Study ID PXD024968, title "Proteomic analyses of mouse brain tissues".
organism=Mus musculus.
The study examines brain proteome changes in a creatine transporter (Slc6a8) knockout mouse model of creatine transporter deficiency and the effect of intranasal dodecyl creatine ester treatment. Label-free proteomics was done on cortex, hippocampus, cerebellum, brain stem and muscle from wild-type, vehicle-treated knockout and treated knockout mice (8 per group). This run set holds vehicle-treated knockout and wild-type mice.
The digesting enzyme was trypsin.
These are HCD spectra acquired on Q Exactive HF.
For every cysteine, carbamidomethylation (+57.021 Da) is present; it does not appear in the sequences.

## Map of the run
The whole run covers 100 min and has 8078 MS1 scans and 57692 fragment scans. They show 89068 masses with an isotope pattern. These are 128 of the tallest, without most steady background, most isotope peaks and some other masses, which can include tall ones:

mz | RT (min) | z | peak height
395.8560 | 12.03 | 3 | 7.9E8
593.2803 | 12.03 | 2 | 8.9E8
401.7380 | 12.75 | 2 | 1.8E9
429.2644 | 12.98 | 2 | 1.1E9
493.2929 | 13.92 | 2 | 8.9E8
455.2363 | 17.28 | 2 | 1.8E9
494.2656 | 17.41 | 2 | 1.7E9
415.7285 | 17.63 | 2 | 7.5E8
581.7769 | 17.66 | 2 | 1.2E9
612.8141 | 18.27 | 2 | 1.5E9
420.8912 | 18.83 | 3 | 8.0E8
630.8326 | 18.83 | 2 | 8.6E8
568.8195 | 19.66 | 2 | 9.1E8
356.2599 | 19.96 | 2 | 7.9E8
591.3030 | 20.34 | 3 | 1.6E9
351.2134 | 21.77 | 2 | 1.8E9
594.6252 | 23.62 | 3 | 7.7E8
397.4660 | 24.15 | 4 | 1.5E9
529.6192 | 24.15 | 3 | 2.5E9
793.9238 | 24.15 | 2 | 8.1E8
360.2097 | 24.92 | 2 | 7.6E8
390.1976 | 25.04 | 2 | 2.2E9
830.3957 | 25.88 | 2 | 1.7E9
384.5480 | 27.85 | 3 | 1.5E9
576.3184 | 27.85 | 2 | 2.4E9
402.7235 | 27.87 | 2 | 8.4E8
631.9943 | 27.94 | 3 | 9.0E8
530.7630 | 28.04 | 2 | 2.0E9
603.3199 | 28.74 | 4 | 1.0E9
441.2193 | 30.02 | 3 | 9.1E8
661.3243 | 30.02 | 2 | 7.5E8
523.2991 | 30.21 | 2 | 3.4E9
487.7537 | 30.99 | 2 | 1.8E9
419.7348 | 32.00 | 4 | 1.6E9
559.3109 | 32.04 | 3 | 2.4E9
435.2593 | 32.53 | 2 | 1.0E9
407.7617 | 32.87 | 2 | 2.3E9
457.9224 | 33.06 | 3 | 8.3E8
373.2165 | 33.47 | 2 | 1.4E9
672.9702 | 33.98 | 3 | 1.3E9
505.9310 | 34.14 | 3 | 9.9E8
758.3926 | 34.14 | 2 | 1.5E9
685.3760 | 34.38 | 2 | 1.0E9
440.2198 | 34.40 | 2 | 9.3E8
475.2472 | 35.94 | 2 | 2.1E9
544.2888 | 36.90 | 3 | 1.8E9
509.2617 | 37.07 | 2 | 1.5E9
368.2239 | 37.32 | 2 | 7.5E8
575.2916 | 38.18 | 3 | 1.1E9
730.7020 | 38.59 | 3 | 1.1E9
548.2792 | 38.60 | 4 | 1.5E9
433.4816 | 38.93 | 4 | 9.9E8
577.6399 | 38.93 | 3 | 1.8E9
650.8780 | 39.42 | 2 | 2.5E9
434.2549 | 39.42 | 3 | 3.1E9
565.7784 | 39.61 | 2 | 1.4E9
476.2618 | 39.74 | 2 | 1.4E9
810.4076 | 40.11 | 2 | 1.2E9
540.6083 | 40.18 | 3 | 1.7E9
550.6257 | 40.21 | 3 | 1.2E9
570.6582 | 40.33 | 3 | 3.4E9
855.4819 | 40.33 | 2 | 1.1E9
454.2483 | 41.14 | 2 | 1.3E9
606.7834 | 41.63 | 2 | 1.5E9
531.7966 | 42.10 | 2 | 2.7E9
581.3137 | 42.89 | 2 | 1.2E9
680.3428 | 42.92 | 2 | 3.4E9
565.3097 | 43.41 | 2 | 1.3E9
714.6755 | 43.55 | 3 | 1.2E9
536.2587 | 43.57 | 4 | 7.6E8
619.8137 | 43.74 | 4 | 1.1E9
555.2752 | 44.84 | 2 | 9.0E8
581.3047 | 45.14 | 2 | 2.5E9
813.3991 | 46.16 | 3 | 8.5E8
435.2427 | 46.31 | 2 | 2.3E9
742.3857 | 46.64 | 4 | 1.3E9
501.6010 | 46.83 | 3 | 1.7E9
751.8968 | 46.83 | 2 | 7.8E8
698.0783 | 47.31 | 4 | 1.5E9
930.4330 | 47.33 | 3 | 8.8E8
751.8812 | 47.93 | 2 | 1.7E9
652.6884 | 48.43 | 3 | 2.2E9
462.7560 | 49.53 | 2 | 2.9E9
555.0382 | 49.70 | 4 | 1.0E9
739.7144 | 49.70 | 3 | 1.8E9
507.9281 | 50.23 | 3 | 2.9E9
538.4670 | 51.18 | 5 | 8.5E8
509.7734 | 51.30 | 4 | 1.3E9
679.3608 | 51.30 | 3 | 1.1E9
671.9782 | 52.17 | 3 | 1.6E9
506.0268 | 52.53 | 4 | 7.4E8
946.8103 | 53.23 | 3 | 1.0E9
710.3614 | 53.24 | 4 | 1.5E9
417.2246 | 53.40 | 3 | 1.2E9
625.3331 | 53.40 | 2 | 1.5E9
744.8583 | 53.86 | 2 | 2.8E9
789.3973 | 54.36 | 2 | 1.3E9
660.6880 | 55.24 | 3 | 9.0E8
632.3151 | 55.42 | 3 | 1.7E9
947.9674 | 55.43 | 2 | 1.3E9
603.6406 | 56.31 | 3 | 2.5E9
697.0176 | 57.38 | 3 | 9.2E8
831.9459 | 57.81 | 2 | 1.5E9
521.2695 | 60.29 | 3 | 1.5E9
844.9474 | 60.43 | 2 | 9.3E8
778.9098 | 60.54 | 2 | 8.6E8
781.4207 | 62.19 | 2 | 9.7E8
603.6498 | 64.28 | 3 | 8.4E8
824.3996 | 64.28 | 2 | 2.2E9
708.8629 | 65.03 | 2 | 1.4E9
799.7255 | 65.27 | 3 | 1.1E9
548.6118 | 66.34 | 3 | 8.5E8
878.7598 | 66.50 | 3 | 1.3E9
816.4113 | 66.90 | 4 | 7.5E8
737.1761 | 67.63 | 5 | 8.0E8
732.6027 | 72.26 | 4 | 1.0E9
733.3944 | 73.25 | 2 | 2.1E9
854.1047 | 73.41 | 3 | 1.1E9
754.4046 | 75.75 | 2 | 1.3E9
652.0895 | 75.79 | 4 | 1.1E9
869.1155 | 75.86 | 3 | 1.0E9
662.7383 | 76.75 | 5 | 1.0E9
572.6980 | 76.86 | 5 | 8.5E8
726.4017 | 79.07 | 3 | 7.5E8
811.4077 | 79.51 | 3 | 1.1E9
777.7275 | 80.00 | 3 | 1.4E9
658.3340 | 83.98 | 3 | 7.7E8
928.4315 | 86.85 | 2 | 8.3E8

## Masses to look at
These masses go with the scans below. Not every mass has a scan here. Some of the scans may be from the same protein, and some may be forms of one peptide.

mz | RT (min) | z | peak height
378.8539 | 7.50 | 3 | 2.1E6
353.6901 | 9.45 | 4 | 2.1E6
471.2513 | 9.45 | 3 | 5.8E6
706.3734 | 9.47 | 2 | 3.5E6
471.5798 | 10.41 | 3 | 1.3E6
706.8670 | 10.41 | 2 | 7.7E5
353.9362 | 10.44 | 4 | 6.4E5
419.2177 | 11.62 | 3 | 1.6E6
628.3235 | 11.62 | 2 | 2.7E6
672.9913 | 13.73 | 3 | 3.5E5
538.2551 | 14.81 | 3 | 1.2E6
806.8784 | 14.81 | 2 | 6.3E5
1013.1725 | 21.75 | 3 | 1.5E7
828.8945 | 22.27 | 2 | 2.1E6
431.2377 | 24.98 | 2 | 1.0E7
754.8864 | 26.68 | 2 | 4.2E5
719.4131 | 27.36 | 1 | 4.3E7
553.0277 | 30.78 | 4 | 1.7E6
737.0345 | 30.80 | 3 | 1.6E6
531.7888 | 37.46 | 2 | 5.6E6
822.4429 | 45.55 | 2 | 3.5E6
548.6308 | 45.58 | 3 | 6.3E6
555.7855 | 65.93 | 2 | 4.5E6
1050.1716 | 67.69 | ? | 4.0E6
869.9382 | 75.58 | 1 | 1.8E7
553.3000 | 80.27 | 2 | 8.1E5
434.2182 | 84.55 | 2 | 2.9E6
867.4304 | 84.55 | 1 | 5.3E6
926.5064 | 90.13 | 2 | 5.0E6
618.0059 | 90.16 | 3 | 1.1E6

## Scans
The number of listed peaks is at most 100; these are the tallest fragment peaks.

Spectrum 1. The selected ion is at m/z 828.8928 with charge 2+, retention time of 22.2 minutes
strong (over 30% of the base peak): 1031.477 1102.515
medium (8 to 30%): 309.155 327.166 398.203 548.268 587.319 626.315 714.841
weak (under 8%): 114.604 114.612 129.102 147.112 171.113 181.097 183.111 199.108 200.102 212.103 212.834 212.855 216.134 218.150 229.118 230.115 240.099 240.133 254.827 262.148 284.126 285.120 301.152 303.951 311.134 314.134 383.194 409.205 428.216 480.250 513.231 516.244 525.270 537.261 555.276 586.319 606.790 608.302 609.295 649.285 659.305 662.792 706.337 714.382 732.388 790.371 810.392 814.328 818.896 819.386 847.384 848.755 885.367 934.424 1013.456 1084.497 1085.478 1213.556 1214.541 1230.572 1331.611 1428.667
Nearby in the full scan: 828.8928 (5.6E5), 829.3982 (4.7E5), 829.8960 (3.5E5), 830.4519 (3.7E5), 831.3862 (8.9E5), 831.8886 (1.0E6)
Matched peaks: 147.112 [y(1)], 218.150 [y(2)], 548.268 [y(6)], 790.371 [y(8)], 847.384 [y(9)], 934.424 [y(10)], 1031.477 [y(11)], 516.244 [y(11)(2+)], 1102.515 [y(12)], 1230.572 [y(13)], 1331.611 [y(14)], 1428.667 [y(15)], 714.841 [y(15)(2+)], 229.118 [b(2)], 555.276 [b(5)], 626.315 [b(6)], 810.392 [b(8)], 129.102 [y(1)-18], 659.305 [y(7)-17], 1013.456 [y(11)-18], 1084.497 [y(12)-18], 1085.478 [y(12)-17], 1213.556 [y(13)-17], 606.790 [y(13)-18(2+)], 409.205 [b(4)-18], 537.261 [b(5)-18], 608.302 [b(6)-18], 609.295 [b(6)-17], 706.337 [b(7)-17], 171.113 [internal-PT-28], 181.097 [internal-PT-18], 199.108 [internal-PT], 200.102 [internal-QA], 212.103 [internal-TQ-18], 230.115 [internal-TQ], 301.152 [internal-TQA], 309.155 [internal-PTQ-18], 314.134 [internal-DPT], 327.166 [internal-PTQ], 398.203 [internal-PTQA]
First choice: LDPTQAPSGNQGSGEAK
Estimated confidence: 0.99
Also possible: none in contention
Protein: Myosin light chain kinase 2, skeletal/cardiac muscle (Mylk2, Q8VCR8)

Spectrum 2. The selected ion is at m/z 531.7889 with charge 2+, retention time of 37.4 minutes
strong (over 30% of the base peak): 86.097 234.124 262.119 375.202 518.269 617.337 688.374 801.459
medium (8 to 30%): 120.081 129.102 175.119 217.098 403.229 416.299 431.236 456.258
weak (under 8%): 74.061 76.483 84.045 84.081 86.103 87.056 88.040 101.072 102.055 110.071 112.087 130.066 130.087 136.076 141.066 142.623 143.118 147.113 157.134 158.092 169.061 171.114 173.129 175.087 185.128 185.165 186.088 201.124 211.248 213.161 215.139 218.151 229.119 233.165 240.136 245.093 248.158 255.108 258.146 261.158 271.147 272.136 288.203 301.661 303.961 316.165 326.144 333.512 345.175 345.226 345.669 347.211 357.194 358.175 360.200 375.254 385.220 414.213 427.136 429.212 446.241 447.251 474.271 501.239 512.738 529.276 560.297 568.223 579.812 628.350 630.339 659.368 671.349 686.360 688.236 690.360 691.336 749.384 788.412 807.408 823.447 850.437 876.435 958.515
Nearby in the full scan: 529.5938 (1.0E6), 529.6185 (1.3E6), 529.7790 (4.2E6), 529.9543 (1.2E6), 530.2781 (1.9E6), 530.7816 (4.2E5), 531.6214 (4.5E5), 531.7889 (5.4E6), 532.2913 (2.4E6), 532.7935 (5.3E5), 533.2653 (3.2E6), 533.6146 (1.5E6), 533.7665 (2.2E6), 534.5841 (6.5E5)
Matched peaks: 175.119 [y(1)], 360.200 [y(3)], 431.236 [y(4)], 518.269 [y(5)], 617.337 [y(6)], 688.374 [y(7)], 801.459 [y(8)], 262.119 [b(2)], 375.202 [b(3)], 446.241 [b(4)], 158.092 [y(1)-17], 272.136 [y(2)-17], 414.213 [y(4)-17], 501.239 [y(5)-17], 671.349 [y(7)-17], 245.093 [b(2)-17], 357.194 [b(3)-18], 358.175 [b(3)-17], 429.212 [b(4)-17], 87.056 [a(1)], 234.124 [a(2)], 347.211 [a(3)], 143.118 [internal-AV-28], 157.134 [internal-IA-28], 171.114 [internal-AV], 185.128 [internal-IA], 186.088 [internal-AN], 233.165 [internal-FI-28], 240.136 [internal-AVS-18], 258.146 [internal-AVS], 261.158 [internal-FI], 86.097 [Imm-L/I], 112.087 [Imm-R-17], 120.081 [Imm-F]
First choice: NFIAVSAANR
Estimated confidence: 0.99
Also possible: none in contention
Protein: Myosin light chain kinase 2, skeletal/cardiac muscle (Mylk2, Q8VCR8)

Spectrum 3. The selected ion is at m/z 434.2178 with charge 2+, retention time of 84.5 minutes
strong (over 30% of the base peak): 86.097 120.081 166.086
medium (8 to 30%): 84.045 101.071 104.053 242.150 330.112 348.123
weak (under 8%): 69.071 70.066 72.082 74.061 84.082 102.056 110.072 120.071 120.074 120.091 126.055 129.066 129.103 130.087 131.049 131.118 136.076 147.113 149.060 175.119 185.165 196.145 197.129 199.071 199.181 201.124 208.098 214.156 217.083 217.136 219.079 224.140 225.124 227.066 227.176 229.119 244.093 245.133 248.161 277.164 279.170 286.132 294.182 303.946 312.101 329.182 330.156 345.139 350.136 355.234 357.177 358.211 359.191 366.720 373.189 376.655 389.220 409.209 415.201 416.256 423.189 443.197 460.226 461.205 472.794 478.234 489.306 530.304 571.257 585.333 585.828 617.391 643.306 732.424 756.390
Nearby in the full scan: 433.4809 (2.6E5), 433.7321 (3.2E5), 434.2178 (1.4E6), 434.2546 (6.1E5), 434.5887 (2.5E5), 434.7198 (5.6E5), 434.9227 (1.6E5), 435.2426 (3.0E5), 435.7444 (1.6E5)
Matched peaks: 166.086 [y(1)], 279.170 [y(2)], 217.083 [b(2)], 348.123 [b(3)], 461.205 [b(4)], 389.220 [y(3)-18], 199.071 [b(2)-18], 330.112 [b(3)-18], 443.197 [b(4)-18], 571.257 [b(5)-18], 102.056 [a(1)], 214.156 [internal-IQ-28], 217.136 [internal-MI-28], 219.079 [internal-SM], 242.150 [internal-IQ], 245.133 [internal-MI], 355.234 [internal-IQL], 373.189 [internal-MIQ], 460.226 [internal-SMIQ], 84.045 [Imm-E-18], 86.097 [Imm-L/I], 101.071 [Imm-Q], 104.053 [Imm-M], 120.081 [Imm-F]
First choice: ESMIQLF
Estimated confidence: 0.98
Also possible: none in contention
Protein: Adenylosuccinate synthetase isozyme 1 (Adss1, P28650) (or a close relative)

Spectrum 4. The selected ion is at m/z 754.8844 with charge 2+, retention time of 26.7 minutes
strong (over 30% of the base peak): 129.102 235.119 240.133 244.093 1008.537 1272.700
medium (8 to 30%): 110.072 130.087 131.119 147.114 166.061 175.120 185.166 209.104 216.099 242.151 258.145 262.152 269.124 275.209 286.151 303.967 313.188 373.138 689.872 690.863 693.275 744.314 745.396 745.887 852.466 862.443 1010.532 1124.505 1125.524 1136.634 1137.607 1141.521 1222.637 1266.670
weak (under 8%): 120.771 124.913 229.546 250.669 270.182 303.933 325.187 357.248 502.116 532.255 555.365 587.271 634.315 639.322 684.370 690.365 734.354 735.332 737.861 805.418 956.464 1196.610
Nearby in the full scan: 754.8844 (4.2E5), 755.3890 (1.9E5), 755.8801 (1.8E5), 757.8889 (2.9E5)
Matched peaks: 147.114 [y(1)], 275.209 [y(2)], 684.370 [y(5)], 1008.537 [y(8)], 1136.634 [y(9)], 244.093 [b(2)], 373.138 [b(3)], 956.464 [b(8)], 129.102 [y(1)-18], 130.087 [y(1)-17], 216.099 [a(2)], 745.887 [parent-18(2+)], 325.187 [internal-PVQ], 587.271 [internal-PVQMM]
First choice: NEEKPVQMMFKK
Estimated confidence: 0.99
Also possible: none in contention
Protein: Serpin B6 (Serpinb6, Q60854)

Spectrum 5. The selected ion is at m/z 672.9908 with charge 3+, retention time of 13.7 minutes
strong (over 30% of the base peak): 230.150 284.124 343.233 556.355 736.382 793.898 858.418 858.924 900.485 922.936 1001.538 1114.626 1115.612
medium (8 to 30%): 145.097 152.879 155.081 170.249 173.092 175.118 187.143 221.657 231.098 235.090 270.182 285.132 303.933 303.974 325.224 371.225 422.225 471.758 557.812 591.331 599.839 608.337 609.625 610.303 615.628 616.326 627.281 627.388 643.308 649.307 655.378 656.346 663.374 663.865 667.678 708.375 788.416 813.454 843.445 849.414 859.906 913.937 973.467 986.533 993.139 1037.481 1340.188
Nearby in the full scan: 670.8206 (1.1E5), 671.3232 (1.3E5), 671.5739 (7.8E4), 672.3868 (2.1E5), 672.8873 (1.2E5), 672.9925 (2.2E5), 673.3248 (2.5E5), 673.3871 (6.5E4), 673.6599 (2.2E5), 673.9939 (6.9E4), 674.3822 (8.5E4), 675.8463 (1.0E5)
Matched peaks: 175.118 [y(1)], 843.445 [y(7)], 422.225 [y(7)(2+)], 471.758 [y(8)(2+)], 599.839 [y(10)(2+)], 736.382 [y(13)(2+)], 793.898 [y(14)(2+)], 858.418 [y(15)(2+)], 922.936 [y(16)(2+)], 615.628 [y(16)(3+)], 973.467 [y(17)(2+)], 649.307 [y(17)(3+)], 173.092 [b(2)], 591.331 [y(10)-17(2+)], 849.414 [y(15)-18(2+)], 913.937 [y(16)-18(2+)], 155.081 [b(2)-18], 284.124 [b(3)-18], 627.281 [b(12)-18(2+)], 145.097 [a(2)], 325.224 [internal-KVP], 858.924 [y(15)(2+)+i]
First choice: ATEEDGSEQKVPEATNRR
Estimated confidence: 0.99
Also possible: none in contention
Protein: Antithrombin-III (Serpinc1, P32261)
Probable co-eluting peptide: TKLTSGEAPGVRK (2+), giving 230.150 [b(2)], 343.233 [b(3)], 556.355 [y(5)], 788.416 [b(8)], 813.454 [y(8)], 900.485 [y(9)], 1001.538 [y(10)], 1114.626 [y(11)]

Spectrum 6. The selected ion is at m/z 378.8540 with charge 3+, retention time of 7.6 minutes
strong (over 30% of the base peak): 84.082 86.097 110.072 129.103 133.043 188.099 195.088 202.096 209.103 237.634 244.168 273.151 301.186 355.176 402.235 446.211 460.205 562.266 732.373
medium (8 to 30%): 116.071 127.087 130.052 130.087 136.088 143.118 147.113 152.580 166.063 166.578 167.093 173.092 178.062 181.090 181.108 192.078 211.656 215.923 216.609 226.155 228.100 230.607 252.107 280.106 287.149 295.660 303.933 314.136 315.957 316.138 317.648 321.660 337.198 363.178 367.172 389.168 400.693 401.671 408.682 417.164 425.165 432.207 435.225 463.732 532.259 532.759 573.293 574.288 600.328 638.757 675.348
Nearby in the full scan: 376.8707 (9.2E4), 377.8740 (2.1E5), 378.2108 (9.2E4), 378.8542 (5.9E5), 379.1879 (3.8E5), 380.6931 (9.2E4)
Matched peaks: 147.113 [y(1)], 244.168 [y(2)], 301.186 [y(3)], 402.235 [y(4)], 562.266 [y(5)], 675.348 [y(6)], 732.373 [y(7)], 435.225 [y(8)(2+)], 463.732 [y(9)(2+)], 532.259 [y(10)(2+)], 355.176 [y(10)(3+)], 209.103 [b(2)], 202.096 [b(4)(2+)], 460.205 [b(5)], 230.607 [b(5)(2+)], 573.293 [b(6)], 287.149 [b(6)(2+)], 129.103 [y(1)-18], 130.087 [y(1)-17], 226.155 [y(2)-18], 408.682 [b(8)-18(2+)], 181.108 [a(2)], 167.093 [internal-HG-28], 195.088 [internal-HG], 389.168 [internal-HGHG], 84.082 [Imm-K-17], 86.097 [Imm-L/I], 110.072 [Imm-H], 133.043 [Imm-C(cam)], 532.759 [y(10)(2+)+i]
First choice: AHGHGICTGPK
Estimated confidence: 0.50
Also possible: AHGHGLCTGPK - 0.50
These differ only by I and L, which have the same mass.
Protein: Junctophilin-2 (Jph2, Q9ET78) (or a close relative)

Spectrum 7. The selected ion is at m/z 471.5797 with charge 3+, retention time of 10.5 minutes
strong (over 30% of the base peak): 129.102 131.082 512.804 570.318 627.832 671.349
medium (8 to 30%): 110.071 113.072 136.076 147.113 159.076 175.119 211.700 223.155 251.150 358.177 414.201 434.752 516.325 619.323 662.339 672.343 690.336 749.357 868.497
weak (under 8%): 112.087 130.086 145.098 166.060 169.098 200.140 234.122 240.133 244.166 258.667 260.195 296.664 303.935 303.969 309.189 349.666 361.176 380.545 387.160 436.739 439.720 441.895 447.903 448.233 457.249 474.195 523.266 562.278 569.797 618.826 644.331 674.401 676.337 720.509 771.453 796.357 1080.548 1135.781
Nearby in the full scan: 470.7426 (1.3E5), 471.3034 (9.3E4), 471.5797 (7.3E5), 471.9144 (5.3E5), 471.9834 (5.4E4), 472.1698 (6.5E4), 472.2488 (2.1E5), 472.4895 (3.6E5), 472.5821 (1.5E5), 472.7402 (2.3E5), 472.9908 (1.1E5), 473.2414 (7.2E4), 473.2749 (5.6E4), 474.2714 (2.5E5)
Matched peaks: 175.119 [y(1)], 516.325 [y(5)], 258.667 [y(5)(2+)], 309.189 [y(6)(2+)], 674.401 [y(7)], 771.453 [y(8)], 868.497 [y(9)], 434.752 [y(9)(2+)], 512.804 [y(10)(2+)], 570.318 [y(11)(2+)], 380.545 [y(11)(3+)], 627.832 [y(12)(2+)], 671.349 [y(13)(2+)], 447.903 [y(13)(3+)], 159.076 [b(2)], 796.357 [b(8)], 618.826 [y(12)-18(2+)], 619.323 [y(12)-17(2+)], 662.339 [y(13)-18(2+)], 131.082 [a(2)], 387.160 [internal-N(+0.98)DR], 474.195 [internal-SN(+0.98)DR], 112.087 [Imm-R-17]
First choice: ASN(+0.98)DRPPGTGGVKR
Estimated confidence: 0.99
Also possible: none in contention
Protein: Adenylosuccinate synthetase isozyme 1 (Adss1, P28650)

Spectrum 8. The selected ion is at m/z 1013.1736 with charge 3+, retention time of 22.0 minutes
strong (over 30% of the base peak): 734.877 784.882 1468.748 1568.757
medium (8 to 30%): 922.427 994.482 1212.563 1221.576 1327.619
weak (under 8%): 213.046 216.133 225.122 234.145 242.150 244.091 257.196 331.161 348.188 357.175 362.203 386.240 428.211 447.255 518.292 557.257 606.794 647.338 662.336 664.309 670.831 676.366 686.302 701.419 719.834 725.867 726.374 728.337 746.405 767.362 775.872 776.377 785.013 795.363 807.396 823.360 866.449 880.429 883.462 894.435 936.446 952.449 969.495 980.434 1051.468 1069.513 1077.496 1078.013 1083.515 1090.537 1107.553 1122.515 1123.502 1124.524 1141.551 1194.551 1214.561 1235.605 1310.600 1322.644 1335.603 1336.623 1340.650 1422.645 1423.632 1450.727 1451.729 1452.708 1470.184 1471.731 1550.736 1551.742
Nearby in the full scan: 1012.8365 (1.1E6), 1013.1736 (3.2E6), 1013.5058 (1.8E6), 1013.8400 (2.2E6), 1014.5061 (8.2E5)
Matched peaks: none made
First choice: none found

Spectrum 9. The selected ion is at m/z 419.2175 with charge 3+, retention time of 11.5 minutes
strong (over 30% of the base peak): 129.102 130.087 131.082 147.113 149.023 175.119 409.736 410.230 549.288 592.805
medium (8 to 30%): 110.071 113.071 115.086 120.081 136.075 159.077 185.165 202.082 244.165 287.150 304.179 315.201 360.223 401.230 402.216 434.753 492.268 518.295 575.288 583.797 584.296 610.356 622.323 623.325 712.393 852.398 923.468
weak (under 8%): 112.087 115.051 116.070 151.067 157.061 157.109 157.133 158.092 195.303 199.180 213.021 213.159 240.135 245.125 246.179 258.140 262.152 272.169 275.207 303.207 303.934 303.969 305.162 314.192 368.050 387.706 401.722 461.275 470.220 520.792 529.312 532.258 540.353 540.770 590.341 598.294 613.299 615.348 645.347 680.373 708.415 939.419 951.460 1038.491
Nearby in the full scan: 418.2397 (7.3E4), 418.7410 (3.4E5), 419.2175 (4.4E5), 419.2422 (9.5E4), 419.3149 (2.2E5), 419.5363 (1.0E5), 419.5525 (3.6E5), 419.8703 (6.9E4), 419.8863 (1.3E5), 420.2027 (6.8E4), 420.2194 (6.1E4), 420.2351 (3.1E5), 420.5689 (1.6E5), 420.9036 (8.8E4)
Compared with scan 7, this peptide measures about 157.09 Da lighter. Recurring here: that scan's b(2). Moved by the same mass, divided by the ion's charge: that scan's y(12)(2+) to 549.288 (y(11)(2+) here), y(13)(2+) to 592.805 (y(12)(2+) here).
Matched peaks: 147.113 [y(1)], 246.179 [y(2)], 303.207 [y(3)], 360.223 [y(4)], 461.275 [y(5)], 518.295 [y(6)], 615.348 [y(7)], 712.393 [y(8)], 434.753 [y(9)(2+)], 492.268 [y(10)(2+)], 549.288 [y(11)(2+)], 592.805 [y(12)(2+)], 159.077 [b(2)], 129.102 [y(1)-18], 130.087 [y(1)-17], 540.770 [y(11)-17(2+)], 583.797 [y(12)-18(2+)], 584.296 [y(12)-17(2+)], 131.082 [a(2)], 245.125 [a(3)], 112.087 [Imm-R-17]
First choice: ASNDRPPGTGGVK
Estimated confidence: 0.99
Also possible: none in contention
Protein: Adenylosuccinate synthetase isozyme 1 (Adss1, P28650)

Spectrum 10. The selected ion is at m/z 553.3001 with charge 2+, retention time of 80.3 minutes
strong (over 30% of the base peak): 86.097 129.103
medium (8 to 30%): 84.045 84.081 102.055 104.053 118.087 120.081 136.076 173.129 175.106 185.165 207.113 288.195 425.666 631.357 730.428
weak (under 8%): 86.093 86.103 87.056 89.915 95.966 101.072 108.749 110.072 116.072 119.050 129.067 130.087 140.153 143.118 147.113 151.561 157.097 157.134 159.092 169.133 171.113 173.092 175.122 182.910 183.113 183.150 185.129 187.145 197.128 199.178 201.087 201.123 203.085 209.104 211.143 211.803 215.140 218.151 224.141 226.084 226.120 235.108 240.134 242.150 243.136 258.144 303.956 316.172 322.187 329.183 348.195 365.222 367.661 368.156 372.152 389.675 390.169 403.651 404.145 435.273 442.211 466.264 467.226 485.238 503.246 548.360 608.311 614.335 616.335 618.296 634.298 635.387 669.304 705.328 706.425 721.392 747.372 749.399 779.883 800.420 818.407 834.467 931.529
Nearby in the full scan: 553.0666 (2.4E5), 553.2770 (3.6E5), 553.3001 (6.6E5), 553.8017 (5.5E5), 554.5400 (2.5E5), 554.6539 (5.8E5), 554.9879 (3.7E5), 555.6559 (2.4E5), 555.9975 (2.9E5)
Matched peaks: 118.087 [y(1)], 175.106 [y(2)], 288.195 [y(3)], 201.123 [b(2)], 503.246 [b(6)], 616.335 [b(7)], 747.372 [b(8)], 818.407 [b(9)], 157.097 [y(2)-18], 183.113 [b(2)-18], 485.238 [b(6)-18], 173.129 [a(2)], 242.150 [internal-GAL], 316.172 [internal-ALM], 329.183 [internal-SGAL], 86.097 [Imm-L/I], 104.053 [Imm-M]
First choice: ISSSGALMALGV
Estimated confidence: 0.99
Also possible: none in contention
Protein: Myosin light chain kinase 2, skeletal/cardiac muscle (Mylk2, Q8VCR8)

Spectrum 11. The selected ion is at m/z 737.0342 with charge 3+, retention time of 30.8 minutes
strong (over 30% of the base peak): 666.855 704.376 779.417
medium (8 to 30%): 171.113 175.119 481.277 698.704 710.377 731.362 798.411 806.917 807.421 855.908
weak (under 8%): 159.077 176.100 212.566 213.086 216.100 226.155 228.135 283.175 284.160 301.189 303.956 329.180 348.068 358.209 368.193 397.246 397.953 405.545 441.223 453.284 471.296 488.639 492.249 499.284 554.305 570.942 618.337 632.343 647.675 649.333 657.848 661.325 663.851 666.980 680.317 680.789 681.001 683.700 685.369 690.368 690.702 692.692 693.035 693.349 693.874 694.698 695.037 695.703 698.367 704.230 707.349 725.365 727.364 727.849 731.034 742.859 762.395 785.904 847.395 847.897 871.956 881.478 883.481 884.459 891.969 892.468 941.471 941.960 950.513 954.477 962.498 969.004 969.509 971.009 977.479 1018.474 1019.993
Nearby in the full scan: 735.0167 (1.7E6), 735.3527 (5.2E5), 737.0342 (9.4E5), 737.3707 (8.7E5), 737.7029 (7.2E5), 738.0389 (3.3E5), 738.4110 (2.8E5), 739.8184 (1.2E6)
Matched peaks: 175.119 [y(1)], 441.223 [y(3)], 554.305 [y(4)], 779.417 [y(6)], 742.859 [y(11)(2+)], 855.908 [y(13)(2+)], 661.325 [y(16)(3+)], 1019.993 [y(17)(2+)], 171.113 [b(2)], 228.135 [b(3)], 329.180 [b(4)], 499.284 [b(6)], 881.478 [b(9)], 632.343 [b(12)(2+)], 762.395 [y(6)-17], 977.479 [y(8)-98], 693.874 [y(11)-98(2+)], 806.917 [y(13)-98(2+)], 847.395 [y(13)-17(2+)], 891.969 [y(15)-98(2+)], 971.009 [y(17)-98(2+)], 368.193 [b(5)-18], 481.277 [b(6)-18], 666.855 [b(13)-98(2+)], 969.004 [b(18)-98(2+)], 301.189 [a(4)], 471.296 [a(6)], 704.376 [parent-98(3+)], 731.034 [parent-18(3+)], 731.362 [parent-17(3+)], 159.077 [internal-GT], 216.100 [internal-GTG], 807.421 [y(13)-98(2+)+i], 847.897 [y(13)-17(2+)+i], 892.468 [y(15)-98(2+)+i], 969.509 [b(18)-98(2+)+i]
First choice: GLGTGLPERPRES(+79.97)PQLHER
Estimated confidence: 0.99
Also possible: none in contention
Protein: Junctophilin-2 (Jph2, Q9ET78)

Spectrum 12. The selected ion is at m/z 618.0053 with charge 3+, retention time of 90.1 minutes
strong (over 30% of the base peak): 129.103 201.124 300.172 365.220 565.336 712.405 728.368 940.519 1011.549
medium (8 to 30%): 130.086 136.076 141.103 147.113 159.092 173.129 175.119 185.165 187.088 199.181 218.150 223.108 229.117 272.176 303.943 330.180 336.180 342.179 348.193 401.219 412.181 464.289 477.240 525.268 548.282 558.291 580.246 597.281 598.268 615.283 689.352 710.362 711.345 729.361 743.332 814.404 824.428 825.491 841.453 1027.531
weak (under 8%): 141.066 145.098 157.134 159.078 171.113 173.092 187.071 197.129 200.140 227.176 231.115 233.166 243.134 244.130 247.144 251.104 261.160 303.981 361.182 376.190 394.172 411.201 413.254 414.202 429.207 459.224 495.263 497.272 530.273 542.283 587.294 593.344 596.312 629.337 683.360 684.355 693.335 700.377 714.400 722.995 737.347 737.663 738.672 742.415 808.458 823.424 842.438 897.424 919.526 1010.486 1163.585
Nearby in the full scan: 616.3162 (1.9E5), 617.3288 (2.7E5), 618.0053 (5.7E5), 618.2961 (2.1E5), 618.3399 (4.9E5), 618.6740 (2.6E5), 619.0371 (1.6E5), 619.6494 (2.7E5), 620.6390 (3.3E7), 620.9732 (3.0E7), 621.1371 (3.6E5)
Matched peaks: 147.113 [y(1)], 218.150 [y(2)], 365.220 [y(3)], 464.289 [y(4)], 565.336 [y(5)], 712.405 [y(6)], 825.491 [y(7)], 940.519 [y(8)], 1011.549 [y(9)], 300.172 [b(2)], 413.254 [b(3)], 728.368 [b(7)], 841.453 [b(8)], 1027.531 [b(10)], 129.103 [y(1)-18], 130.086 [y(1)-17], 200.140 [y(2)-18], 201.124 [y(2)-17], 348.193 [y(3)-17], 808.458 [y(7)-17], 497.272 [y(9)-18(2+)], 596.312 [b(5)-18], 710.362 [b(7)-18], 711.345 [b(7)-17], 824.428 [b(8)-17], 1010.486 [b(10)-17], 272.176 [a(2)], 700.377 [a(7)], 159.078 [internal-AD-28], 171.113 [internal-GL], 187.071 [internal-AD], 229.117 [internal-DI], 233.166 [internal-IF-28], 247.144 [internal-VF], 261.160 [internal-IF], 342.179 [internal-NGGL], 376.190 [internal-DIF], 495.263 [internal-FTVF], 159.092 [Imm-W]
First choice: IWISNGGLADIFTVFAK
Estimated confidence: 0.99
Also possible: none in contention
Protein: Very long-chain specific acyl-CoA dehydrogenase, mitochondrial (Acadvl, P50544)

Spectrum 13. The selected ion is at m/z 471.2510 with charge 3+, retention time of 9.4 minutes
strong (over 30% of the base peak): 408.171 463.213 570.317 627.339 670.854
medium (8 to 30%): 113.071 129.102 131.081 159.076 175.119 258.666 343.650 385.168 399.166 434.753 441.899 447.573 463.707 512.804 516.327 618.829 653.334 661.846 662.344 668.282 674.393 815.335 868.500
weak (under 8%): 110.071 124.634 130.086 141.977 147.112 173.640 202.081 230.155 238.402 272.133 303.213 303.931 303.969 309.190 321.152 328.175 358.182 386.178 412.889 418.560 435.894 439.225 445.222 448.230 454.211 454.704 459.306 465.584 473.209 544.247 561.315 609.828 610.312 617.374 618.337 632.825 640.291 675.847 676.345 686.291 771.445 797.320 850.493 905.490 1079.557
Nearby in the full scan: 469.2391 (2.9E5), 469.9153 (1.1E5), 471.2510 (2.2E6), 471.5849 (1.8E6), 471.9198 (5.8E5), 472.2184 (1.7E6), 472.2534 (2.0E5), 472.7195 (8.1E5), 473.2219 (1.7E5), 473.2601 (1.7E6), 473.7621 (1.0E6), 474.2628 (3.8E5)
Relative to scan 7, the neutral mass is about 0.99 Da lighter. The peaks in common include scan 7's y(5)(2+), y(6)(2+), y(7), y(8), y(9), y(9)(2+), y(10)(2+) and y(11)(2+). Moved by the same mass, divided by the ion's charge: that scan's y(12)(2+) to 627.339, y(13)(2+) to 670.854, y(13)(3+) to 447.573.
Matched peaks: 175.119 [y(1)], 303.213 [y(2)], 459.306 [y(4)], 230.155 [y(4)(2+)], 516.327 [y(5)], 258.666 [y(5)(2+)], 617.374 [y(6)], 309.190 [y(6)(2+)], 674.393 [y(7)], 771.445 [y(8)], 868.500 [y(9)], 434.753 [y(9)(2+)], 512.804 [y(10)(2+)], 570.317 [y(11)(2+)], 627.339 [y(12)(2+)], 418.560 [y(12)(3+)], 670.854 [y(13)(2+)], 447.573 [y(13)(3+)], 159.076 [b(2)], 544.247 [b(5)], 321.152 [b(6)(2+)], 850.493 [y(9)-18], 561.315 [y(11)-18(2+)], 618.337 [y(12)-18(2+)], 618.829 [y(12)-17(2+)], 661.846 [y(13)-18(2+)], 662.344 [y(13)-17(2+)], 610.312 [b(13)-18(2+)], 131.081 [a(2)], 202.081 [internal-SN], 272.133 [internal-DR], 386.178 [internal-NDR], 473.209 [internal-SNDR]
First choice: ASNDRPPGTGGVKR
Estimated confidence: 0.99
Also possible: none in contention
Protein: Adenylosuccinate synthetase isozyme 1 (Adss1, P28650)

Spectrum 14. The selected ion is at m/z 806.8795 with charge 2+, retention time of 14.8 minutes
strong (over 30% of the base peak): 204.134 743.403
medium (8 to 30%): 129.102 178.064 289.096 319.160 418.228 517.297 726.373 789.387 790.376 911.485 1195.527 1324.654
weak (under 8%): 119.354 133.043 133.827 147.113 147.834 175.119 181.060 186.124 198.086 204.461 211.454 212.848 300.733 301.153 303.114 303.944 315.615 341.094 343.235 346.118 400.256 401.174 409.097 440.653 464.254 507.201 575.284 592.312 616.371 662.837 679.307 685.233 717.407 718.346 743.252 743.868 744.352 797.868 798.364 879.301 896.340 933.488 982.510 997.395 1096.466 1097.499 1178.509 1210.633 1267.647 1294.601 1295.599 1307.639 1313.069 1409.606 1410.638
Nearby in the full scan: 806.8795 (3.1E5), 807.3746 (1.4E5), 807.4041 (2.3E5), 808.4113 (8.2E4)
Matched peaks: 147.113 [y(1)], 204.134 [y(2)], 319.160 [y(3)], 418.228 [y(4)], 517.297 [y(5)], 616.371 [y(6)], 717.407 [y(7)], 911.485 [y(9)], 1210.633 [y(12)], 1267.647 [y(13)], 1324.654 [y(14)], 662.837 [y(14)(2+)], 289.096 [b(2)], 346.118 [b(3)], 896.340 [b(9)], 997.395 [b(10)], 1096.466 [b(11)], 1195.527 [b(12)], 1294.601 [b(13)], 1409.606 [b(14)], 129.102 [y(1)-18], 186.124 [y(2)-18], 301.153 [y(3)-18], 1307.639 [y(14)-17], 718.346 [y(15)-17(2+)], 685.233 [b(7)-17], 879.301 [b(9)-17], 1178.509 [b(12)-17], 133.043 [a(1)], 797.868 [parent-18(2+)], 798.364 [parent-17(2+)], 1295.599 [b(13)+i]
First choice: CQGGNNAGHTVVVDGK
Estimated confidence: 0.99
Also possible: none in contention
Protein: Adenylosuccinate synthetase isozyme 1 (Adss1, P28650)

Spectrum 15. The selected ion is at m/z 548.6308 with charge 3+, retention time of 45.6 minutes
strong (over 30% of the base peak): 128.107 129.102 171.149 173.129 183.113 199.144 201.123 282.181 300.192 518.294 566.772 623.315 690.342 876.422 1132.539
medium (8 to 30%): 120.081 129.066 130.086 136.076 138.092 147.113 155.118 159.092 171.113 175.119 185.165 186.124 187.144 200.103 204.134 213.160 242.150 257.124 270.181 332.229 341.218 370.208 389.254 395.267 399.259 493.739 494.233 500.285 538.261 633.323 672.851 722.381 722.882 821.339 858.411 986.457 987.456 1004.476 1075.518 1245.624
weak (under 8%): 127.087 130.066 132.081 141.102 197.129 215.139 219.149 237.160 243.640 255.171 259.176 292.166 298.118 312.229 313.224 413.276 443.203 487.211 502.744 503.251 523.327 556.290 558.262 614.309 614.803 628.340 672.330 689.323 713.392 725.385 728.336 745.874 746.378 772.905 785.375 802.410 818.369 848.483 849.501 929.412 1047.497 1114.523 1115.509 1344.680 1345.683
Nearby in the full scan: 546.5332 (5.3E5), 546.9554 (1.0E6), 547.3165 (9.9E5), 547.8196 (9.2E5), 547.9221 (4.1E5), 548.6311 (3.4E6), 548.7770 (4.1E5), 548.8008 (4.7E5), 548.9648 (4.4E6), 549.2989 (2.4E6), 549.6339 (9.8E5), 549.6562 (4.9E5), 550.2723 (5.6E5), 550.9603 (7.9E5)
Matched peaks: 147.113 [y(1)], 204.134 [y(2)], 332.229 [y(3)], 389.254 [y(4)], 518.294 [y(5)], 633.323 [y(6)], 690.342 [y(7)], 876.422 [y(8)], 1004.476 [y(9)], 502.744 [y(9)(2+)], 1075.518 [y(10)], 538.261 [y(10)(2+)], 1132.539 [y(11)], 566.772 [y(11)(2+)], 1245.624 [y(12)], 623.315 [y(12)(2+)], 1344.680 [y(13)], 672.851 [y(13)(2+)], 722.381 [y(14)(2+)], 772.905 [y(15)(2+)], 201.123 [b(2)], 300.192 [b(3)], 399.259 [b(4)], 129.102 [y(1)-18], 130.086 [y(1)-17], 186.124 [y(2)-18], 500.285 [y(5)-18], 672.330 [y(7)-18], 858.411 [y(8)-18], 987.456 [y(9)-17], 493.739 [y(9)-18(2+)], 494.233 [y(9)-17(2+)], 1114.523 [y(11)-18], 1115.509 [y(11)-17], 558.262 [y(11)-17(2+)], 614.309 [y(12)-18(2+)], 614.803 [y(12)-17(2+)], 183.113 [b(2)-18], 282.181 [b(3)-18], 173.129 [a(2)], 129.066 [internal-GA], 171.113 [internal-LG], 171.149 [internal-VV-28], 185.165 [internal-VL-28], 199.144 [internal-VV], 200.103 [internal-AQ], 213.160 [internal-VL], 242.150 [internal-LGA], 257.124 [internal-GAQ], 270.181 [internal-VLG], 312.229 [internal-VVL], 341.218 [internal-VLGA], 370.208 [internal-LGAQ], 413.276 [internal-TVVL], 443.203 [internal-GAQW], 159.092 [Imm-W], 722.882 [y(14)(2+)+i], 1345.683 [y(13)+i]
First choice: VTVVLGAQWGDEGKGK
Estimated confidence: 0.99
Also possible: none in contention
Protein: Adenylosuccinate synthetase isozyme 1 (Adss1, P28650) (or a close relative)

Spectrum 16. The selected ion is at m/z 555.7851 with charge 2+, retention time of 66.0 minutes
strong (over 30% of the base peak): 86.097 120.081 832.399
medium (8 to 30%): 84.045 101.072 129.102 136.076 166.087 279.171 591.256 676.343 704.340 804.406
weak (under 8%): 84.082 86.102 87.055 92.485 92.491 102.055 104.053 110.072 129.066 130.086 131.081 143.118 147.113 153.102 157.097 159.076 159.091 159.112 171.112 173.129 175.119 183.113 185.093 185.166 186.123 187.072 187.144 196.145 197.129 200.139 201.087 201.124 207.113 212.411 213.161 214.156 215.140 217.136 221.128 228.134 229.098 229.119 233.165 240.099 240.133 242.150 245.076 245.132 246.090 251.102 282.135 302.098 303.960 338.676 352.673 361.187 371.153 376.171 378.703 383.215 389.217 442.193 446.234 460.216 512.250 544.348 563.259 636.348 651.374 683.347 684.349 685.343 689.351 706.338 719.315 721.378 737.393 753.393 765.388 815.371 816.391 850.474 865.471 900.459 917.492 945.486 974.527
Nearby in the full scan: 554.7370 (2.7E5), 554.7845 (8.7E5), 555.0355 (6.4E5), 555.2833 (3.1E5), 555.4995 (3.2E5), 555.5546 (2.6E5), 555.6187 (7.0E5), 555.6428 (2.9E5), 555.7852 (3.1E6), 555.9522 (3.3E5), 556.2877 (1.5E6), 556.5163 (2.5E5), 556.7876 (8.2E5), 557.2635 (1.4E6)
Against scan 3, this peptide measures about 243.13 Da heavier. The peaks in common include scan 3's y(1) and y(2). Shifted by that mass: that scan's b(2) to 460.216 (b(4) here), b(3) to 591.256 (b(5) here), b(4) to 704.340 (b(6) here).
Matched peaks: 166.087 [y(1)], 279.171 [y(2)], 460.216 [b(4)], 591.256 [b(5)], 704.340 [b(6)], 352.673 [b(6)(2+)], 832.399 [b(7)], 945.486 [b(8)], 389.217 [y(3)-18], 815.371 [b(7)-17], 563.259 [a(5)], 676.343 [a(6)], 804.406 [a(7)], 917.492 [a(8)], 214.156 [internal-IQ-28], 217.136 [internal-MI-28], 242.150 [internal-IQ], 245.132 [internal-MI], 84.045 [Imm-E-18], 86.097 [Imm-L/I], 101.072 [Imm-Q], 102.055 [Imm-E], 104.053 [Imm-M], 120.081 [Imm-F]
First choice: SRESMIQLF
Estimated confidence: 0.99
Also possible: none in contention
Protein: Adenylosuccinate synthetase isozyme 1 (Adss1, P28650) (or a close relative)

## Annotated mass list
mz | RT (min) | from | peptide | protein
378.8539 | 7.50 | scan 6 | AHGHGICTGPK (I or L uncertain) | Jph2 (or a close relative)
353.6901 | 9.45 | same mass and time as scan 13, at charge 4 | ASNDRPPGTGGVKR | Adss1
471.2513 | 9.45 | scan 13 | ASNDRPPGTGGVKR | Adss1
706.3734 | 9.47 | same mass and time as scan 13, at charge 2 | ASNDRPPGTGGVKR | Adss1
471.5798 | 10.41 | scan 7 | ASN(+0.98)DRPPGTGGVKR | Adss1
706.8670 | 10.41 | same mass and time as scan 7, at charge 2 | ASN(+0.98)DRPPGTGGVKR | Adss1
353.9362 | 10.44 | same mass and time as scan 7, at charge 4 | ASN(+0.98)DRPPGTGGVKR | Adss1
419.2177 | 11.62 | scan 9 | ASNDRPPGTGGVK | Adss1
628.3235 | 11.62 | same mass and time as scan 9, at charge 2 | ASNDRPPGTGGVK | Adss1
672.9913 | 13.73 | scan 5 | ATEEDGSEQKVPEATNRR | Serpinc1
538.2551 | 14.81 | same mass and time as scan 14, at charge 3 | CQGGNNAGHTVVVDGK | Adss1
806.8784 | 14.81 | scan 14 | CQGGNNAGHTVVVDGK | Adss1
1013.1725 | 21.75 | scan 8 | unknown | -
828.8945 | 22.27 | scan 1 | LDPTQAPSGNQGSGEAK | Mylk2
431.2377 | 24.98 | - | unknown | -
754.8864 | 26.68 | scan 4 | NEEKPVQMMFKK | Serpinb6
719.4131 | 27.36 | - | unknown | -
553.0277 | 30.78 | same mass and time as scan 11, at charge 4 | GLGTGLPERPRES(+79.97)PQLHER | Jph2
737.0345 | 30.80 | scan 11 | GLGTGLPERPRES(+79.97)PQLHER | Jph2
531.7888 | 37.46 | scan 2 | NFIAVSAANR | Mylk2
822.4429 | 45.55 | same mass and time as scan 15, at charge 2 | VTVVLGAQWGDEGKGK | Adss1 (or a close relative)
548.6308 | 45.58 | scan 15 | VTVVLGAQWGDEGKGK | Adss1 (or a close relative)
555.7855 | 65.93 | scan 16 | SRESMIQLF | Adss1 (or a close relative)
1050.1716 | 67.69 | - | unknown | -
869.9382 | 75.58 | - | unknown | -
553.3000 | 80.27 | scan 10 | ISSSGALMALGV | Mylk2
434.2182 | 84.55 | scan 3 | ESMIQLF | Adss1 (or a close relative)
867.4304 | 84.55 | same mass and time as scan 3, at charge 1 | ESMIQLF | Adss1 (or a close relative)
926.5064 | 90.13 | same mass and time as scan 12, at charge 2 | IWISNGGLADIFTVFAK | Acadvl
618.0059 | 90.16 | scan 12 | IWISNGGLADIFTVFAK | Acadvl

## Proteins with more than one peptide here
- Scans 1, 2 and 10: 3 peptides of Myosin light chain kinase 2, skeletal/cardiac muscle (Mylk2, Q8VCR8). These scans cover residues 129-145, 589-598 and 602-613 of its 613 residues.
- Scans 3, 7, 9, 13, 14, 15 and 16: 6 peptides of Adenylosuccinate synthetase isozyme 1 (Adss1, P28650). These scans cover residues 6-19, 33-48, 63-78 and 449-457 of its 457 residues. 3 of the peptides could also come from a close relative.
- Scans 6 and 11: 2 peptides of Junctophilin-2 (Jph2, Q9ET78). These scans cover residues 23-33 and 450-468 of its 696 residues. 1 of the peptides could also come from a close relative.